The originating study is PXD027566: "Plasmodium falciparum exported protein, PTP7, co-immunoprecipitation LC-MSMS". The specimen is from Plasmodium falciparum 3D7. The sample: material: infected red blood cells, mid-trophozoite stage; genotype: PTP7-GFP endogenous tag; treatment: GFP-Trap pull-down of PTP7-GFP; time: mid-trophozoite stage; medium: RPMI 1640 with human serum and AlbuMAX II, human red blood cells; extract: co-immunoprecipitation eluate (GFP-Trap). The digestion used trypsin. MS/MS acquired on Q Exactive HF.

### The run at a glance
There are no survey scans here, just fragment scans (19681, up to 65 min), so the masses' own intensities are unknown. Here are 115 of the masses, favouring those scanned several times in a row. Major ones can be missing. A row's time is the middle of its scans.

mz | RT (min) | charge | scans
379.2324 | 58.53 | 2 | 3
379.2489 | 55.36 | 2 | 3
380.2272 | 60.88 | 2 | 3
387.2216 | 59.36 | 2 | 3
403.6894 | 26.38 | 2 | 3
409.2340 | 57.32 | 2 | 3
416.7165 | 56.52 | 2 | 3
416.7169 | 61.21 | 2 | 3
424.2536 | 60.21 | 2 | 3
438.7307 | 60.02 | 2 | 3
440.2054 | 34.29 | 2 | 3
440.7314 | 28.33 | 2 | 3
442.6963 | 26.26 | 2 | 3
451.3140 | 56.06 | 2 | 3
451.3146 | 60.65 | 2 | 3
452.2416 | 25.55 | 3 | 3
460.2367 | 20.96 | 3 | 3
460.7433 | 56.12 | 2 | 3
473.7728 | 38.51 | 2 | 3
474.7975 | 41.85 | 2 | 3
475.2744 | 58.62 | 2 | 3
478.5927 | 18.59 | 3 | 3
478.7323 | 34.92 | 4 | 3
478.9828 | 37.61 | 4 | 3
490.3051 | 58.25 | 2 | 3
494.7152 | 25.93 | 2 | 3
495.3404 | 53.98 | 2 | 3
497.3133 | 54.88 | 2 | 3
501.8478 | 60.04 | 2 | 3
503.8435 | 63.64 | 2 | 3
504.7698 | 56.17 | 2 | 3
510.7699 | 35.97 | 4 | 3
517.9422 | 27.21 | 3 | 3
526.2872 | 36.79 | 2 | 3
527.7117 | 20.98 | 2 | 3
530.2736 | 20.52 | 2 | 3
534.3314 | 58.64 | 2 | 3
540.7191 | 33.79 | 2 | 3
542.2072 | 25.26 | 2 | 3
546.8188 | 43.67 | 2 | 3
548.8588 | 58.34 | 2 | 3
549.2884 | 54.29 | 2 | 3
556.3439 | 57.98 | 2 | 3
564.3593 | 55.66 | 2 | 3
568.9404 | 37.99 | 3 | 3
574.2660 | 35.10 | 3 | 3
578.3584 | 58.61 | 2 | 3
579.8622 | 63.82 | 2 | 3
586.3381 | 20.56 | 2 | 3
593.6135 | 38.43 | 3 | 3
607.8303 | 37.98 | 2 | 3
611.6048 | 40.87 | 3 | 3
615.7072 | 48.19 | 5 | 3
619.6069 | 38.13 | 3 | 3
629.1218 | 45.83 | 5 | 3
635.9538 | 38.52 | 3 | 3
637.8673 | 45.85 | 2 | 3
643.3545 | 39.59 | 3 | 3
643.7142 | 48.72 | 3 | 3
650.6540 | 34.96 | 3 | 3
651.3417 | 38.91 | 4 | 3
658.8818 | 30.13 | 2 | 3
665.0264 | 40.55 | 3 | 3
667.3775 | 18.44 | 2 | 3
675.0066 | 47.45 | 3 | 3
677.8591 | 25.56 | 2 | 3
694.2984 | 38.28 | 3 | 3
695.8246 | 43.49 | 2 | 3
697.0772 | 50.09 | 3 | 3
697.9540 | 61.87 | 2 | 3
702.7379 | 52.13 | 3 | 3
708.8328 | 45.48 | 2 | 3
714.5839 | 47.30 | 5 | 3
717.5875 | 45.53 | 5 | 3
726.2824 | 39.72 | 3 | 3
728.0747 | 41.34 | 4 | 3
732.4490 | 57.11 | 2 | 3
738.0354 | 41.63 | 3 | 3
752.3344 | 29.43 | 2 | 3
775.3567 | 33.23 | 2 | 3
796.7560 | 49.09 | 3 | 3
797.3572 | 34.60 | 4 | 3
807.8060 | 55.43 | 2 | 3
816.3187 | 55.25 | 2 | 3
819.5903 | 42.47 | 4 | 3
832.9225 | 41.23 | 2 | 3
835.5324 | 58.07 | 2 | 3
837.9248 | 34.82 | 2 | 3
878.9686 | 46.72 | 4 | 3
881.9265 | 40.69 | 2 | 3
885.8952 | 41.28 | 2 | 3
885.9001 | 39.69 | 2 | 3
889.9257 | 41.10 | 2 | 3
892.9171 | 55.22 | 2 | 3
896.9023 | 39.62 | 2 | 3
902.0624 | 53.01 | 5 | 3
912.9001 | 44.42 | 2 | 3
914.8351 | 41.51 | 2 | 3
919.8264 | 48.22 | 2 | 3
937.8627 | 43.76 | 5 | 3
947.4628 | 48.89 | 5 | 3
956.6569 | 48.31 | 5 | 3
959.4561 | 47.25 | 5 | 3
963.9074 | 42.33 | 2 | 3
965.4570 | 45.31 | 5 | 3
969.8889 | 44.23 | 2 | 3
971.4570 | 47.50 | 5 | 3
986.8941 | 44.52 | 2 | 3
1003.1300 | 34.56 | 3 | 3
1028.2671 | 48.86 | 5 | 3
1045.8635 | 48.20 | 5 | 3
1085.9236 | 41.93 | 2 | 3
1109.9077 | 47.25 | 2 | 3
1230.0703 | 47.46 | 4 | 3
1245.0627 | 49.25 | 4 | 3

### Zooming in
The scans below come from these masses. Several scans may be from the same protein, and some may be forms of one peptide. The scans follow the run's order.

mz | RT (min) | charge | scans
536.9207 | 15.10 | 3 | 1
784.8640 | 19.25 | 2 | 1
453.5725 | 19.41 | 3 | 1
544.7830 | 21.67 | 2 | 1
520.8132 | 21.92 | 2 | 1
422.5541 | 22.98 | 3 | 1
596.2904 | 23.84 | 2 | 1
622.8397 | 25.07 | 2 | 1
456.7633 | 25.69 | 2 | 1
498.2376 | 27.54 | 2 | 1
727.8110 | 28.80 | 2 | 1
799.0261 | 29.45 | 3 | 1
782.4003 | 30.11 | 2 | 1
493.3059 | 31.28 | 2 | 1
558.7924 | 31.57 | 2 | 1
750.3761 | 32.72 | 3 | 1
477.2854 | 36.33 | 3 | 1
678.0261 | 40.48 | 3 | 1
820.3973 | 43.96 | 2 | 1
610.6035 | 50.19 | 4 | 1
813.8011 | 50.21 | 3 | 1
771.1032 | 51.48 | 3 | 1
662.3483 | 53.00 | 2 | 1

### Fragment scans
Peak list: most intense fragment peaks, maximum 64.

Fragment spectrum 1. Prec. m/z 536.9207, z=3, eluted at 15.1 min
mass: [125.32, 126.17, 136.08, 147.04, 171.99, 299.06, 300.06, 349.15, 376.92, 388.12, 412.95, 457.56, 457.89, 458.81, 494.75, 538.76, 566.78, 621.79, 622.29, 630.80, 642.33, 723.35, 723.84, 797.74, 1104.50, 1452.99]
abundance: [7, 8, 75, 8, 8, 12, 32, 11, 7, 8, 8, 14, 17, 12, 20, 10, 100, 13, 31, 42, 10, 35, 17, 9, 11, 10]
Fragment assignments:
mz,ion
566.78,y12²⁺
136.08,imm(Y)
630.80,y13²⁺
723.35,y15²⁺
622.29,y13-NH3²⁺
494.75,y10²⁺
621.79,y13-H2O²⁺
349.15,b3
642.33,y6-NH3
Leading candidate: YGQQGSGSGQSPSRGR, 90%

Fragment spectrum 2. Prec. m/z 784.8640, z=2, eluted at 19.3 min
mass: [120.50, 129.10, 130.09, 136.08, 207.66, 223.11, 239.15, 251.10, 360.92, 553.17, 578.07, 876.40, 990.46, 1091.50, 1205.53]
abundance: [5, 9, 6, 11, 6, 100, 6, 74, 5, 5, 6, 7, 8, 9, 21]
Fragment assignments:
mz,ion
223.11,a2
251.10,b2
1205.53,y10
136.08,imm(Y)
129.10,y1-H2O
1091.50,y9
990.46,y8
876.40,y7
130.09,y1-NH3
Leading candidate: SYINTNDDENQKK, 90%
Protein: Uncharacterized protein (PF3D7_0402400, Q8I202)

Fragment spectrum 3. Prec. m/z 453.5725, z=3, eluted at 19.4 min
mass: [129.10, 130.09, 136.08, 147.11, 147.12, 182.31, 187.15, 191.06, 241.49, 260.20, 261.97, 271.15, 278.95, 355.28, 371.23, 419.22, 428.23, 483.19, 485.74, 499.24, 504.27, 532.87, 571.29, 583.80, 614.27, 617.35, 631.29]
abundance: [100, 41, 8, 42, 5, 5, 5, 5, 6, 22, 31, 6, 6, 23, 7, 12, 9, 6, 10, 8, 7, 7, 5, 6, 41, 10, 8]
Fragment assignments:
mz,ion
129.10,y1-H2O
147.11,y1
130.09,y1-NH3
614.27,b5
260.20,y2
419.22,b7-H2O²⁺
485.74,b8²⁺
617.35,y5
428.23,b7²⁺
499.24,b4
371.23,y3-H2O
504.27,y4
271.15,b2
Leading candidate: NRNNDKLDELK, 99%
Protein: Uncharacterized protein (PF3D7_0402400, Q8I202)

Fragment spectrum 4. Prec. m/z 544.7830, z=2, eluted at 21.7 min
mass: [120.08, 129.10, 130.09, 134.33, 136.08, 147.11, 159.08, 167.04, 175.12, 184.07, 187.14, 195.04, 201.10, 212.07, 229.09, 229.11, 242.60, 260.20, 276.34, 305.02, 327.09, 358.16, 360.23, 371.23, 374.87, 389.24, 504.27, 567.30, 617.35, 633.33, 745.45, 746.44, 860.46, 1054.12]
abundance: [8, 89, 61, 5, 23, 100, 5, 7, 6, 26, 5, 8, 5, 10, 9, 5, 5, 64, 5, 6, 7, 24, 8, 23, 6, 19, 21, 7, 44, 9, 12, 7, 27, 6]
Relative to scan 3, this peptide measures about 270.14 Da lighter. Recurring here: that scan's y1, y2, y4 and y5. Shifted by that mass: scan 3's b4 to 229.09 (b2 here).
Fragment assignments:
mz,ion
147.11,y1
129.10,y1-H2O
260.20,y2
130.09,y1-NH3
617.35,y5
860.46,y7
358.16,internal LDE
371.23,y3-H2O
504.27,y4
389.24,y3
745.45,y6
212.07,b2-NH3
229.09,b2
327.09,b3-NH3
567.30,b5-H2O
201.10,a2
Leading candidate: NNDKLDELK, 99%
Protein: Uncharacterized protein (PF3D7_0402400, Q8I202)

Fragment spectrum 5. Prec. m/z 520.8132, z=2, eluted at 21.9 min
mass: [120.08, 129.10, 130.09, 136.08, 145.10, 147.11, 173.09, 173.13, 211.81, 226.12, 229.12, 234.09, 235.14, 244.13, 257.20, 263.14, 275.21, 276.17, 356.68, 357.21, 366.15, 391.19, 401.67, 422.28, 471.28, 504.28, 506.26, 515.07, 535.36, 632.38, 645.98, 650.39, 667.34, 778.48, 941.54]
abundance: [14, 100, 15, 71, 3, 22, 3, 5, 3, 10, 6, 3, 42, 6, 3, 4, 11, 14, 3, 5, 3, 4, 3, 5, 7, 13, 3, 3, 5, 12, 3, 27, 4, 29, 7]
Fragment assignments:
mz,ion
129.10,y1-H2O
136.08,imm(Y)
235.14,a2
778.48,y6
650.39,y5
147.11,y1
130.09,y1-NH3
120.08,imm(F)
276.17,internal FK
504.28,internal KDLF
632.38,y5-H2O
275.21,y2
941.54,y7
471.28,y7²⁺
229.12,internal DL
244.13,internal KD
422.28,y3
357.21,internal KDL
535.36,y4
263.14,b2
506.26,b4
257.20,y2-H2O
Leading candidate: VYKDLFKK, 98%
Protein: V-type proton ATPase subunit G, putative (PF3D7_1323200, Q8IE84)

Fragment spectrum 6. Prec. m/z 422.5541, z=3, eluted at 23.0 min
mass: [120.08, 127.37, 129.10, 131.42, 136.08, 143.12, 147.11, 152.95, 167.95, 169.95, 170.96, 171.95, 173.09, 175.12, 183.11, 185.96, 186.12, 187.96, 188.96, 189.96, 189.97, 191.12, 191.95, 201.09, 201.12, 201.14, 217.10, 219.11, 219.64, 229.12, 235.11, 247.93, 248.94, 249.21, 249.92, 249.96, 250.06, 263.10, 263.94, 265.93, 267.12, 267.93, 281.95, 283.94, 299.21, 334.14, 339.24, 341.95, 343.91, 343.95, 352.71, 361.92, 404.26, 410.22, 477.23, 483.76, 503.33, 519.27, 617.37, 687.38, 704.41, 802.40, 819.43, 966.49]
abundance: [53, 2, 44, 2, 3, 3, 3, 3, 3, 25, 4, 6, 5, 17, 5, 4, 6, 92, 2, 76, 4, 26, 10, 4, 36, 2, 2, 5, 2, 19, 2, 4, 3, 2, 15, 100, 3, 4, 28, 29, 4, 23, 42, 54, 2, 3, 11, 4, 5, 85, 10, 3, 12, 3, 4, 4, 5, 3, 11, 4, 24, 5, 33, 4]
Fragment assignments:
mz,ion
120.08,imm(F)
201.12,a2
819.43,y7
704.41,y6
229.12,b2
175.12,y1
404.26,y3
617.37,y5
352.71,y6²⁺
802.40,y7-NH3
503.33,y4
483.76,y8²⁺
687.38,y6-NH3
410.22,y7²⁺
519.27,y9²⁺
334.14,internal AFD
Leading candidate: VEAFDSNVTKR, 99%
Protein: Ribosome associated membrane protein RAMP4, putative (PF3D7_0219400.1, Q8I655)

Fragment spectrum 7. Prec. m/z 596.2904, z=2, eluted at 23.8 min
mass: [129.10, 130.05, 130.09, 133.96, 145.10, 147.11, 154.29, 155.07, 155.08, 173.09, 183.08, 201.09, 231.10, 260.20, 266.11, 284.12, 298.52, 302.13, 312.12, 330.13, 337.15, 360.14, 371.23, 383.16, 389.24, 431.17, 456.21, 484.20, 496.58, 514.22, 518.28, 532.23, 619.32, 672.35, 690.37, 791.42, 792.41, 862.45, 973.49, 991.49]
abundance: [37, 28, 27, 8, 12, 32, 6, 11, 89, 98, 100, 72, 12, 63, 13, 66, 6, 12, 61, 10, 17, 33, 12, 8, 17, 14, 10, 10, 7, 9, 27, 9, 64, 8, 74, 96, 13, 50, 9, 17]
Fragment assignments:
mz,ion
183.08,b2-H2O
173.09,a2
791.42,y7
690.37,y6
201.09,b2
619.32,y5
260.20,y2
312.12,b3-H2O
862.45,y8
129.10,y1-H2O
360.14,internal TEE
147.11,y1
518.28,y4
130.09,y1-NH3
991.49,y9
389.24,y3
431.17,internal ATEE
302.13,a3
231.10,internal TE
371.23,y3-H2O
330.13,b3
484.20,b5-H2O
973.49,y9-H2O
383.16,b4-H2O
672.35,y6-H2O
Leading candidate: EAEATATEELK, 99%
Protein: V-type proton ATPase subunit G, putative (PF3D7_1323200, Q8IE84)

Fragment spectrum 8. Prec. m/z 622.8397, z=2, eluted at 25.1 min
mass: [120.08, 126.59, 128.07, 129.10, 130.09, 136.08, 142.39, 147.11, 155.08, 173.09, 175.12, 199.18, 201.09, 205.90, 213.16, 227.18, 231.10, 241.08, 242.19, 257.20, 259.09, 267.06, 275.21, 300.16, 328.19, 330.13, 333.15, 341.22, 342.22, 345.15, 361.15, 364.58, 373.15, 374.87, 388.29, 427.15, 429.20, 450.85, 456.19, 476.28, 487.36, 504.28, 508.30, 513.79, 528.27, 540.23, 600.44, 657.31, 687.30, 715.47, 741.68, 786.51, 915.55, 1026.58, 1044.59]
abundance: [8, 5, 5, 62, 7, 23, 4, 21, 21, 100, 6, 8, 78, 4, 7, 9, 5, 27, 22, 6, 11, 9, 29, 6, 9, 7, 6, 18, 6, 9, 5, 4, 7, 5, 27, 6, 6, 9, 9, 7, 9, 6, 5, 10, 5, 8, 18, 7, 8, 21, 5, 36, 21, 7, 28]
Fragment assignments:
mz,ion
173.09,a2
201.09,b2
129.10,y1-H2O
786.51,y7
275.21,y2
1044.59,y9
241.08,internal EE-H2O
388.29,y3
242.19,internal IK
915.55,y8
147.11,y1
715.47,y6
600.44,y5
259.09,internal EE
513.79,y9-H2O²⁺
487.36,y4
328.19,internal DLV
330.13,b3
130.09,y1-NH3
1026.58,y9-H2O
213.16,internal LV
429.20,internal EADL
257.20,y2-H2O
300.16,internal ADL
231.10,internal EE-CO
Leading candidate: AEEEADLVIKK, 99%
Protein: V-type proton ATPase subunit G, putative (PF3D7_1323200, Q8IE84)

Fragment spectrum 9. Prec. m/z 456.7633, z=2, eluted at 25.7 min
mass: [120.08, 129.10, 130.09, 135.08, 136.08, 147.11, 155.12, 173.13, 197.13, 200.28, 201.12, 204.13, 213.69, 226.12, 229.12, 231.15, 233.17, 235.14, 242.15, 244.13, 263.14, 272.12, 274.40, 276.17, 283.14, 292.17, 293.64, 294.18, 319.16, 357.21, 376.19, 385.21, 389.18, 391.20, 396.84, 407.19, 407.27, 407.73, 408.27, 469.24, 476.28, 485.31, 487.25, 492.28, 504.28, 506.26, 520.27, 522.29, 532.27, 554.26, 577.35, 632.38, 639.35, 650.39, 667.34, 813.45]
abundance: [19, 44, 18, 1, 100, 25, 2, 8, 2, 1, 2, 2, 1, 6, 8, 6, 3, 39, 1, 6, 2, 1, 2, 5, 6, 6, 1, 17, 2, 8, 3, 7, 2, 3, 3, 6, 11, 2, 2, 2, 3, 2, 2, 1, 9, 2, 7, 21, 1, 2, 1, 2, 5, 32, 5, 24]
Compared with scan 5, the neutral mass is about 128.10 Da lighter. Shared peaks include that scan's b2, b4 and y1. Shifted by that mass: that scan's y3 to 294.18 (y2 here), y5 to 522.29 (y4 here), y6 to 650.39 (y5 here), y7 to 813.45 (y6 here).
Fragment assignments:
mz,ion
136.08,imm(Y)
129.10,y1-H2O
235.14,a2
650.39,y5
147.11,y1
813.45,y6
522.29,y4
120.08,imm(F)
130.09,y1-NH3
294.18,y2
407.27,y3
504.28,y4-H2O
229.12,internal DL
357.21,internal KDL
520.27,internal YKDL
292.17,internal YK
244.13,internal KD
407.19,internal YKD
276.17,y2-H2O
376.19,internal DLF
632.38,y5-H2O
201.12,internal DL-CO
506.26,b4
263.14,b2
Leading candidate: VYKDLFK, 99%
Protein: V-type proton ATPase subunit G, putative (PF3D7_1323200, Q8IE84)

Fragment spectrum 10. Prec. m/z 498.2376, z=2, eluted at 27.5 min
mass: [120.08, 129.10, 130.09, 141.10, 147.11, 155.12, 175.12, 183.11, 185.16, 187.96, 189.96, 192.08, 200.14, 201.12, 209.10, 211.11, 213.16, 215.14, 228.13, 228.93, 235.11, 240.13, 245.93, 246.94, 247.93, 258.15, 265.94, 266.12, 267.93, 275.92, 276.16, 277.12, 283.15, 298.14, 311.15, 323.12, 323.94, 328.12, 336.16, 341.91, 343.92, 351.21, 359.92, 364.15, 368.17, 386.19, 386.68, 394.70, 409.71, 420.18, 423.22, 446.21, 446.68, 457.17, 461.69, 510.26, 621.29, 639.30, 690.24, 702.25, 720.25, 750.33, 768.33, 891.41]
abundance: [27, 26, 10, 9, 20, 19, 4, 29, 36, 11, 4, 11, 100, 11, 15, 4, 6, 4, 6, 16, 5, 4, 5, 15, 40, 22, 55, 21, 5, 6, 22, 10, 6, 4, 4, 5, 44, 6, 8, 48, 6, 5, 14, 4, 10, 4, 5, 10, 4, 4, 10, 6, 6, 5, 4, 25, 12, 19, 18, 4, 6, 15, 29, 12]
Fragment assignments:
mz,ion
200.14,a2
768.33,y6
120.08,imm(F)
129.10,y1-H2O
510.26,y4
258.15,y2-H2O
276.16,y2
147.11,y1
639.30,y5
750.33,y6-H2O
621.29,y5-H2O
423.22,y3
130.09,y1-NH3
228.13,b2
311.15,y5-H2O²⁺
364.15,internal ESF
211.11,b2-NH3
Leading candidate: NLEESFEK, 99%
Protein: Uncharacterized protein (PF3D7_0402400, Q8I202)

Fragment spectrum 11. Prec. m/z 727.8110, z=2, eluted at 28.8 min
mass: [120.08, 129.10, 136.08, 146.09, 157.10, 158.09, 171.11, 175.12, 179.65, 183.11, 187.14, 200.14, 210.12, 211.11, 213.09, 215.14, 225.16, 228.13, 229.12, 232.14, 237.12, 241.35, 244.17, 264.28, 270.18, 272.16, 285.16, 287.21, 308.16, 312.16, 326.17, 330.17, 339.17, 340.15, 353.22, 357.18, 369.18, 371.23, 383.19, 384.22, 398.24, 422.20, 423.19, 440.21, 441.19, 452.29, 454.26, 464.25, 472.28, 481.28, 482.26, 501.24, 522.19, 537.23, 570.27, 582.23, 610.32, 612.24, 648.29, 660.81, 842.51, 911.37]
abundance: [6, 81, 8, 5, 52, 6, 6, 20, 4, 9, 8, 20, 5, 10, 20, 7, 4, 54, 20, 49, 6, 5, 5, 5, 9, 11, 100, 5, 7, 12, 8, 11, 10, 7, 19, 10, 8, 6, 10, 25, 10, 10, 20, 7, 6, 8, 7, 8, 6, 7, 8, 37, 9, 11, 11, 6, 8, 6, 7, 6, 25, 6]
Fragment assignments: nothing assigned
Leading candidate: not identified

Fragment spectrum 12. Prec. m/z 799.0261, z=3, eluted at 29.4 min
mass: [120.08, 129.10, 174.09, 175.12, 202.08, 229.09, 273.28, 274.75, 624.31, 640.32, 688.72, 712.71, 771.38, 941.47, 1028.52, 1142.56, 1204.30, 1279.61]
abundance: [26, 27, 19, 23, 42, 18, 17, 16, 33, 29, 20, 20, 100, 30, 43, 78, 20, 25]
Fragment assignments:
mz,ion
771.38,y6
1142.56,y10
1028.52,y9
202.08,b2
624.31,y5
640.32,y11²⁺
120.08,imm(F)
1279.61,y11
175.12,y1
174.09,a2
229.09,internal NN
Leading candidate: NSNNNNNTNQHNSGIFSNFTR selected as M+1, 85% or something else, 15%
Protein: Phosphatidate cytidylyltransferase (PF3D7_1409900, Q8ILZ6)

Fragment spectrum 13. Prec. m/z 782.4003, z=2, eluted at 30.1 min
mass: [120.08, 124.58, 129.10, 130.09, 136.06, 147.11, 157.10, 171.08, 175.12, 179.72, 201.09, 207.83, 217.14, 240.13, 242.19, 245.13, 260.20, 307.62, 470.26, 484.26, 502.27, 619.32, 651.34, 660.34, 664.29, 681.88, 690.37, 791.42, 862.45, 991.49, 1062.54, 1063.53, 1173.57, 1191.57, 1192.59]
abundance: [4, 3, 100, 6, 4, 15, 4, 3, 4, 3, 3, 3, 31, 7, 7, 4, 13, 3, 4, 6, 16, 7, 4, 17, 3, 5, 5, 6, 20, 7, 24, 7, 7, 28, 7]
Compared with scan 7, this peptide measures about 372.22 Da heavier. Recurring here: scan 7's y1, y2, y5, y6, y7, y8 and y9.
Fragment assignments:
mz,ion
129.10,y1-H2O
217.14,a2
1191.57,y11
1062.54,y10
862.45,y8
660.34,y12²⁺
502.27,b4
147.11,y1
260.20,y2
1173.57,y11-H2O
242.19,y2-H2O
991.49,y9
619.32,y5
130.09,y1-NH3
484.26,b4-H2O
791.42,y7
690.37,y6
245.13,b2
651.34,y12-H2O²⁺
201.09,internal EA
Leading candidate: MLKEAEATATEELK, 99%
Protein: V-type proton ATPase subunit G, putative (PF3D7_1323200, Q8IE84)

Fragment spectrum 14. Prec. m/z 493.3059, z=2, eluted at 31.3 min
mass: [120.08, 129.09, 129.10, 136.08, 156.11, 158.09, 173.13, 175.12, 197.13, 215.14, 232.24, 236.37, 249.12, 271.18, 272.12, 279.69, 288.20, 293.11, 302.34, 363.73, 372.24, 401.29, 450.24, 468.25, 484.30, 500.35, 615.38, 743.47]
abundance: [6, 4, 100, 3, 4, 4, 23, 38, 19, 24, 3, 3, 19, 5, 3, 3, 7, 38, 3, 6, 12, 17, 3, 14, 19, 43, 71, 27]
Fragment assignments:
mz,ion
615.38,y5
500.35,y4
175.12,y1
743.47,y6
215.14,a2
484.30,parent-H2O²⁺
401.29,y3
468.25,b4-H2O
372.24,y6²⁺
288.20,y2
363.73,y6-NH3²⁺
271.18,y2-NH3
158.09,y1-NH3
Leading candidate: ELKDVLLR, 99%
Protein: 40S ribosomal protein S16, putative (PF3D7_0813900, Q8IAX5)

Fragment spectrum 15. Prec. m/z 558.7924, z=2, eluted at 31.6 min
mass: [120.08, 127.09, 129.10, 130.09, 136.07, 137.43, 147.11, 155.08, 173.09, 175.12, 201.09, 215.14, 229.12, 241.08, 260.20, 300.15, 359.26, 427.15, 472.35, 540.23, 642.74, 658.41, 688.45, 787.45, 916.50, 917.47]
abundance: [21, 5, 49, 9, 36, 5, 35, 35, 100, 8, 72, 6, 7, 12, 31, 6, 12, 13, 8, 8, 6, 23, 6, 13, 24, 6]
Compared with scan 8, this peptide measures about 128.09 Da lighter. The peaks in common include that scan's b2 and y1. Moved by the same mass: that scan's y3 to 260.20 (y2 here), y4 to 359.26 (y3 here), y5 to 472.35 (y4 here), y7 to 658.41 (y6 here), y8 to 787.45 (y7 here).
Fragment assignments:
mz,ion
173.09,a2
201.09,b2
129.10,y1-H2O
147.11,y1
260.20,y2
916.50,y8
658.41,y6
787.45,y7
359.26,y3
130.09,y1-NH3
472.35,y4
229.12,internal DL
300.15,internal ADL
Leading candidate: AEEEADLVIK, 99%
Protein: V-type proton ATPase subunit G, putative (PF3D7_1323200, Q8IE84)

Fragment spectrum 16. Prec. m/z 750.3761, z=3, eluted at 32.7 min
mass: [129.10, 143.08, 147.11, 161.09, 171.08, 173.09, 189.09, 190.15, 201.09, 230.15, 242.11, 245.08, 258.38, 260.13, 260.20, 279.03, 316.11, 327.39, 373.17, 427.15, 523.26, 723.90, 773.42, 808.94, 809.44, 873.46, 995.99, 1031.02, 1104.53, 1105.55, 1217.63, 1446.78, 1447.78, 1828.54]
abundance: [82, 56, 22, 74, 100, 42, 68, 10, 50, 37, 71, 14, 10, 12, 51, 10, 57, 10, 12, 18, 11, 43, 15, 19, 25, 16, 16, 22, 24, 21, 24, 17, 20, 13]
Fragment assignments:
mz,ion
171.08,b2-H2O
129.10,y1-H2O
161.09,a2
242.11,b3-H2O
189.09,b2
316.11,internal AED
260.20,y2
201.09,internal AE
723.90,y12²⁺
173.09,internal TA
230.15,internal TK
809.44,y14²⁺ iso1
1104.53,y9
1217.63,y10
1031.02,y18²⁺
147.11,y1
1447.78,y12 iso1
808.94,y14²⁺
1446.78,y12
873.46,y15²⁺
773.42,y13²⁺
245.08,internal ED
260.13,b3
373.17,internal KDE
Leading candidate: STAEDEAVTKIEQNTKDEIK, 99%
Protein: V-type proton ATPase subunit G, putative (PF3D7_1323200, Q8IE84)

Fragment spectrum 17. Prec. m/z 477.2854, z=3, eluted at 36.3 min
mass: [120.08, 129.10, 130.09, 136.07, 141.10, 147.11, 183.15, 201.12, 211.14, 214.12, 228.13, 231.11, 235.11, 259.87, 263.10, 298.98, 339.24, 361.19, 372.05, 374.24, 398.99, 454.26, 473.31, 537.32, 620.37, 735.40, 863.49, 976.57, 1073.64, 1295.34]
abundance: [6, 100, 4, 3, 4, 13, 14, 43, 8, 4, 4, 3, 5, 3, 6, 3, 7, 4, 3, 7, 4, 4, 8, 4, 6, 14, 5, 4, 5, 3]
Fragment assignments:
mz,ion
129.10,y1-H2O
201.12,a2
735.40,y6
183.15,internal PL-CO
147.11,y1
473.31,y4
211.14,internal PL
339.24,internal IKP
374.24,y3
263.10,internal DF
620.37,y5
120.08,imm(F)
863.49,y7
235.11,internal DF-CO
1073.64,y9
976.57,y8
214.12,internal VN
454.26,b4
228.13,internal NL
537.32,y9²⁺
130.09,y1-NH3
Leading candidate: DIKPLKDFVNLK, 99%
Protein: Phosphatidate cytidylyltransferase (PF3D7_1409900, Q8ILZ6)

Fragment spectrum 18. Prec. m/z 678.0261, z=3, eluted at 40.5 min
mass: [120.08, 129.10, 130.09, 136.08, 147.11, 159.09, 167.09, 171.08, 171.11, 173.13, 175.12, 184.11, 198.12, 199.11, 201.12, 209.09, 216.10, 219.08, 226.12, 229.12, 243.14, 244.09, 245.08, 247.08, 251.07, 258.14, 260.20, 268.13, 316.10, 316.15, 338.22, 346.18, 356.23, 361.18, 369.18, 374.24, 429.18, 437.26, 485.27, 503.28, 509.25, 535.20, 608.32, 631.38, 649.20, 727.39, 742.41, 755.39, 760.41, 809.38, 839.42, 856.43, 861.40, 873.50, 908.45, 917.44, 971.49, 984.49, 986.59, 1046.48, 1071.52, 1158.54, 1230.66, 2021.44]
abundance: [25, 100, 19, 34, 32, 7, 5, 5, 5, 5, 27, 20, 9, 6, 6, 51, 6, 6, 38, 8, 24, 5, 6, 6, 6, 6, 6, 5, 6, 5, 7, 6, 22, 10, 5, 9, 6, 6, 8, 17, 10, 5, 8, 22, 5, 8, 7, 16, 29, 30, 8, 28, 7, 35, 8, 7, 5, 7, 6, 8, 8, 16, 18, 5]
Fragment assignments:
mz,ion
129.10,y1-H2O
226.12,b2-NH3
873.50,y7
147.11,y1
760.41,y6
243.14,b2
356.23,b3
631.38,y5
130.09,y1-NH3
1230.66,y10
503.28,y4
374.24,y3
485.27,y4-H2O
1046.48,b9
742.41,y6-H2O
917.44,b8
338.22,b3-H2O
986.59,y8
437.26,y7²⁺
260.20,y2
316.15,internal SLD
Leading candidate: NKIDMSLDELIEKENIK, 99%
Protein: RNA-binding protein, putative (PF3D7_0929200, C0H570)

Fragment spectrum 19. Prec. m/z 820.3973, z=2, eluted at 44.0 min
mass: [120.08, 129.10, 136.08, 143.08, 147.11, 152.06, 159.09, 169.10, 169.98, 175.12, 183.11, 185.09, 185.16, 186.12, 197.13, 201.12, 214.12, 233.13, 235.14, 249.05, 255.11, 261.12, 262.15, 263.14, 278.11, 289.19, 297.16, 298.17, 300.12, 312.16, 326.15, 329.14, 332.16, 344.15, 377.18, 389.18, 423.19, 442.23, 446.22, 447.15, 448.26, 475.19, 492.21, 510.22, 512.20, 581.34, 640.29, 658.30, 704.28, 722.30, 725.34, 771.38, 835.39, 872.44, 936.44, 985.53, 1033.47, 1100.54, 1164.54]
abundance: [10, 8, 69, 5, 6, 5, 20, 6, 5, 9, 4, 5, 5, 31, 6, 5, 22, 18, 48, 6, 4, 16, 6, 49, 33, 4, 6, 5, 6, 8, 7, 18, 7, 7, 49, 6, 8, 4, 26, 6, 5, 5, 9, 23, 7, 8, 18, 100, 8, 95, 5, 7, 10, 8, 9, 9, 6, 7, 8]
Fragment assignments:
mz,ion
658.30,y6-CH4SO
722.30,y6
136.08,imm(Y)
263.14,b2
377.18,b3
235.14,a2
278.11,internal YN
186.12,internal NV-CO
446.22,y4-CH4SO
510.22,y4
214.12,internal NV
329.14,internal NVD
835.39,y7
985.53,y9-CH4SO
936.44,y8
492.21,y4-H2O
129.10,y1-H2O
423.19,y3
1164.54,y10
704.28,y6-H2O
1100.54,y10-CH4SO
147.11,y1
300.12,internal PDS
442.23,internal NVDL
Leading candidate: VYNVDLTIPDSM[Oxidation]EK, 99%
Protein: V-type proton ATPase subunit G, putative (PF3D7_1323200, Q8IE84)

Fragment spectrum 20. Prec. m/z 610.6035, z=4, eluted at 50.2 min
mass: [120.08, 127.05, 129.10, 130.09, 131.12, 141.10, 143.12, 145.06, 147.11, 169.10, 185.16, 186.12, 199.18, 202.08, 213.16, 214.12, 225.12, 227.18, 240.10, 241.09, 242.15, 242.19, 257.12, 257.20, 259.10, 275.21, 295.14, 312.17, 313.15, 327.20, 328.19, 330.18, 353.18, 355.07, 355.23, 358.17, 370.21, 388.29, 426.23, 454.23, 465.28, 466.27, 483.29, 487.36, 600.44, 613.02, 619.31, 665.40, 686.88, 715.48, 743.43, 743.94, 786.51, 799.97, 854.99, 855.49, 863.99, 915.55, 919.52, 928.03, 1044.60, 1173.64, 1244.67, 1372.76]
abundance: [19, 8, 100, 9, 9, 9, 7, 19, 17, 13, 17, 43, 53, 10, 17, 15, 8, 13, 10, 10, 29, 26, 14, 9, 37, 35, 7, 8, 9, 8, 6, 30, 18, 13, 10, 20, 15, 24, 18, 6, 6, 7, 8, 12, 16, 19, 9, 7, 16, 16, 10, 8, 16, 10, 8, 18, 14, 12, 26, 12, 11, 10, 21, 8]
Fragment assignments:
mz,ion
129.10,y1-H2O
199.18,internal LI-CO
186.12,internal NV-CO
259.10,b3
275.21,y2
330.18,a4
242.15,internal IQ
242.19,internal LK
919.52,y16-NH3²⁺
388.29,y3
1244.67,y11
358.17,b4
145.06,b2
855.49,y15-NH3²⁺
185.16,internal VL-CO
147.11,y1
213.16,internal VL
600.44,y5
786.51,y7
686.88,y12²⁺
715.48,y6
214.12,internal NV
370.21,internal IQQ
257.12,internal QQ
863.99,y15²⁺
227.18,internal LI
915.55,y8
487.36,y4
928.03,y16²⁺
1044.60,y9
202.08,internal SN
743.43,y13²⁺
1173.64,y10
355.23,internal LIQ
799.97,y14²⁺
241.09,b3-H2O
130.09,y1-NH3
257.20,y2-H2O
1372.76,y12
483.29,internal LIQQ
127.05,b2-H2O
327.20,internal NVL
854.99,y15-H2O²⁺
454.23,b5-NH3
328.19,internal DLV
Leading candidate: GSNVLIQQLLKAEEEADLVIKK selected as M+1, 99%
Protein: V-type proton ATPase subunit G, putative (PF3D7_1323200, Q8IE84)

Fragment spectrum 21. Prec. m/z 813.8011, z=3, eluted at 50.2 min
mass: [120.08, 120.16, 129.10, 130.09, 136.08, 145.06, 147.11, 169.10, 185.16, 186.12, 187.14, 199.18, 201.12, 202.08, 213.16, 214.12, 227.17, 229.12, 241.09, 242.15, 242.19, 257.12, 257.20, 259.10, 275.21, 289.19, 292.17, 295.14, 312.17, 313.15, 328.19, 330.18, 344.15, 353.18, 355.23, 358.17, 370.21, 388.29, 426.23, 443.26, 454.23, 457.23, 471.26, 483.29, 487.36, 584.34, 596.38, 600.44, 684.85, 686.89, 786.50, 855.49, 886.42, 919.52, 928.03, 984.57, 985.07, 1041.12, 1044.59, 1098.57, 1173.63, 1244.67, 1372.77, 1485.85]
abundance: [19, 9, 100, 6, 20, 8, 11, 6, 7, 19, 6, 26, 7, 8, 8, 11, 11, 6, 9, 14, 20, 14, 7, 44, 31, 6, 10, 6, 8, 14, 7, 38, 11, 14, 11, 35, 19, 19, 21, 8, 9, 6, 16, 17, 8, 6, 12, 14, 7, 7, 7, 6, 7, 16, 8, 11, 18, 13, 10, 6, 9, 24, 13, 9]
Fragment assignments:
mz,ion
129.10,y1-H2O
259.10,b3
330.18,a4
358.17,b4
275.21,y2
1244.67,y11
388.29,y3
370.21,internal IQQ
985.07,y17²⁺ iso1
483.29,internal LIQQ
471.26,b5
919.52,y16-NH3²⁺
600.44,y5
1372.77,y12
1041.12,y18²⁺
355.23,internal LIQ
147.11,y1
984.57,y17²⁺
1044.59,y9
454.23,b5-NH3
1173.63,y10
241.09,b3-H2O
1485.85,y13
145.06,b2
443.26,a5
487.36,y4
928.03,y16²⁺
328.19,internal DLV
257.20,y2-H2O
786.50,y7
686.89,y12²⁺
855.49,y15-NH3²⁺
130.09,y1-NH3
584.34,b6
Leading candidate: GSNVLIQQLLKAEEEADLVIKK selected as M+1, 99%
Protein: V-type proton ATPase subunit G, putative (PF3D7_1323200, Q8IE84)

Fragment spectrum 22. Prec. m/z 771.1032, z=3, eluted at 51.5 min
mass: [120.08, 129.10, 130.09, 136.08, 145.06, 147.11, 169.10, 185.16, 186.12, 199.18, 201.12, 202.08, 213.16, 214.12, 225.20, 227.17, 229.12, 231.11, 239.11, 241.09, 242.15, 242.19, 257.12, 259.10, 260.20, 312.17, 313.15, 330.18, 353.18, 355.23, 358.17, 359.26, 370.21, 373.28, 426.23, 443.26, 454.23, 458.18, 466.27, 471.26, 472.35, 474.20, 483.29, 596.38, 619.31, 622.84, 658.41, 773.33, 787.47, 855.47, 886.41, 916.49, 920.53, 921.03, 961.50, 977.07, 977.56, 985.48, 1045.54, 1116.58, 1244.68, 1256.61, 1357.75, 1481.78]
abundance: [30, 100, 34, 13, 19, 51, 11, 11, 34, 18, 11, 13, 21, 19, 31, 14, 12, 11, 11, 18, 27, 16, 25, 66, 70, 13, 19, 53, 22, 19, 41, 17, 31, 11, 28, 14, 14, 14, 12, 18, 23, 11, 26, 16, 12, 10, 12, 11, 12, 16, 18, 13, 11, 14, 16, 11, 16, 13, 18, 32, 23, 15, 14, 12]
Fragment assignments:
mz,ion
129.10,y1-H2O
260.20,y2
259.10,b3
330.18,a4
147.11,y1
358.17,b4
186.12,internal NV-CO
130.09,y1-NH3
1116.58,y10
370.21,internal IQQ
242.15,internal IQ
483.29,internal LIQQ
257.12,internal QQ
472.35,y4
1244.68,y11
213.16,internal VL
145.06,b2
355.23,internal LIQ
214.12,internal NV
1045.54,y9
241.09,b3-H2O
471.26,b5
199.18,internal LI-CO
359.26,y3
977.56,y17²⁺ iso1
855.47,y15-NH3²⁺
242.19,y2-H2O
921.03,y16²⁺ iso1
1357.75,y12
454.23,b5-NH3
443.26,a5
227.17,internal LI
202.08,internal SN
916.49,y8
229.12,internal DL
658.41,y6
920.53,y16²⁺
231.11,a3
201.12,internal DL-CO
977.07,y17²⁺
185.16,internal VL-CO
622.84,y11²⁺
Leading candidate: GSNVLIQQLLKAEEEADLVIK selected as M+1, 99%
Protein: V-type proton ATPase subunit G, putative (PF3D7_1323200, Q8IE84)

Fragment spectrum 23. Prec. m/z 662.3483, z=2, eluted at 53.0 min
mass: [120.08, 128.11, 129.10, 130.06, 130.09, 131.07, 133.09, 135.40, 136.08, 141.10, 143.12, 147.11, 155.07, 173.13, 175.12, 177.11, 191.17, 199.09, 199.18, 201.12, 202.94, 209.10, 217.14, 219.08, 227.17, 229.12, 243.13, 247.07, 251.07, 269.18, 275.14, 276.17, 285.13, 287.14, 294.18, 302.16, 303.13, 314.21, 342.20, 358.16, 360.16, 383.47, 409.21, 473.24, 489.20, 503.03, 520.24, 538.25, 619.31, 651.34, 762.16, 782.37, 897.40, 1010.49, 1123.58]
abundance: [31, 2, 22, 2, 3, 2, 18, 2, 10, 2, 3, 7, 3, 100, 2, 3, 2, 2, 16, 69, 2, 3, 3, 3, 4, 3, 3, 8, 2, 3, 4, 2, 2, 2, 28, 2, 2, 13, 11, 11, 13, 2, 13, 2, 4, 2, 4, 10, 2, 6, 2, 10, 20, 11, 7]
Fragment assignments:
mz,ion
173.13,a2
201.12,b2
120.08,imm(F)
294.18,y2
129.10,y1-H2O
897.40,y7
199.18,internal LL-CO
409.21,y3
314.21,b3
360.16,internal LDM
1010.49,y8
342.20,internal LLD
538.25,y4
782.37,y6
247.07,internal DM
147.11,y1
1123.58,y9
651.34,y5
227.17,internal LL
489.20,internal DMLE
520.24,y4-H2O
243.13,internal LE
229.12,internal LD
130.09,y1-NH3
219.08,internal DM-CO
473.24,internal LLDM
276.17,y2-H2O
Leading candidate: SLLLDMLEDFK, 99%
Protein: Uncharacterized protein (PF3D7_0927100, Q8I2N8)

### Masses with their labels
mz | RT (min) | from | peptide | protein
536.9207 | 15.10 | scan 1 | YGQQGSGSGQSPSRGR | -
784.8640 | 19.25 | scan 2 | SYINTNDDENQKK | Uncharacterized protein (Q8I202)
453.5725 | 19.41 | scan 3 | NRNNDKLDELK | Uncharacterized protein (Q8I202)
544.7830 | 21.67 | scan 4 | NNDKLDELK | Uncharacterized protein (Q8I202)
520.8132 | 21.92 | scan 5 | VYKDLFKK | V-type proton ATPase subunit G, putative (Q8IE84)
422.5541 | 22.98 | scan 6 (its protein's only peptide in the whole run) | VEAFDSNVTKR | Ribosome associated membrane protein RAMP4, putative (Q8I655) (rests on one peptide)
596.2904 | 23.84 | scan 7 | EAEATATEELK | V-type proton ATPase subunit G, putative (Q8IE84)
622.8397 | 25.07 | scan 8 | AEEEADLVIKK | V-type proton ATPase subunit G, putative (Q8IE84)
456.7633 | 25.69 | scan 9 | VYKDLFK | V-type proton ATPase subunit G, putative (Q8IE84)
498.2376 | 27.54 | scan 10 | NLEESFEK | Uncharacterized protein (Q8I202)
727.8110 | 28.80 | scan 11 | not assigned | -
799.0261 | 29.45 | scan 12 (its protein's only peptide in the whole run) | NSNNNNNTNQHNSGIFSNFTR selected as M+1 | Phosphatidate cytidylyltransferase (Q8ILZ6) (rests on one peptide)
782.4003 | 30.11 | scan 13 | MLKEAEATATEELK | V-type proton ATPase subunit G, putative (Q8IE84)
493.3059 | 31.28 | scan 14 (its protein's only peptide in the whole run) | ELKDVLLR | 40S ribosomal protein S16, putative (Q8IAX5) (rests on one peptide)
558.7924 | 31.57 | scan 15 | AEEEADLVIK | V-type proton ATPase subunit G, putative (Q8IE84)
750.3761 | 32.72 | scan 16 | STAEDEAVTKIEQNTKDEIK | V-type proton ATPase subunit G, putative (Q8IE84)
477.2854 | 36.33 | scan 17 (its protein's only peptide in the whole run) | DIKPLKDFVNLK | Phosphatidate cytidylyltransferase (Q8ILZ6) (rests on one peptide)
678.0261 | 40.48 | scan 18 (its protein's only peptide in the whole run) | NKIDMSLDELIEKENIK | RNA-binding protein, putative (C0H570) (rests on one peptide)
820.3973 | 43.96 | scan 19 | VYNVDLTIPDSM[Oxidation]EK | V-type proton ATPase subunit G, putative (Q8IE84)
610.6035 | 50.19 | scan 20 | GSNVLIQQLLKAEEEADLVIKK selected as M+1 | V-type proton ATPase subunit G, putative (Q8IE84)
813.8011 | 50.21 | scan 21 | GSNVLIQQLLKAEEEADLVIKK selected as M+1 | V-type proton ATPase subunit G, putative (Q8IE84)
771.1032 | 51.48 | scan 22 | GSNVLIQQLLKAEEEADLVIK selected as M+1 | V-type proton ATPase subunit G, putative (Q8IE84)
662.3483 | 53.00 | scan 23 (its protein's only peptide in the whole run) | SLLLDMLEDFK | Uncharacterized protein (Q8I2N8) (rests on one peptide)

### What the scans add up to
- Scans 2, 3, 4 and 10: 4 peptides of Uncharacterized protein (PF3D7_0402400, Q8I202). These scans cover residues 96-103 and 155-178 of its 254 residues.
- Scans 5, 7, 8, 9, 13, 15, 16, 19, 20, 21 and 22: 10 peptides of V-type proton ATPase subunit G, putative (PF3D7_1323200, Q8IE84). These scans cover residues 6-27, 35-48, 66-93 and 106-119 of its 123 residues.
- Scans 12 and 17: 2 peptides of Phosphatidate cytidylyltransferase (PF3D7_1409900, Q8ILZ6). These scans cover residues 185-217 of its 667 residues.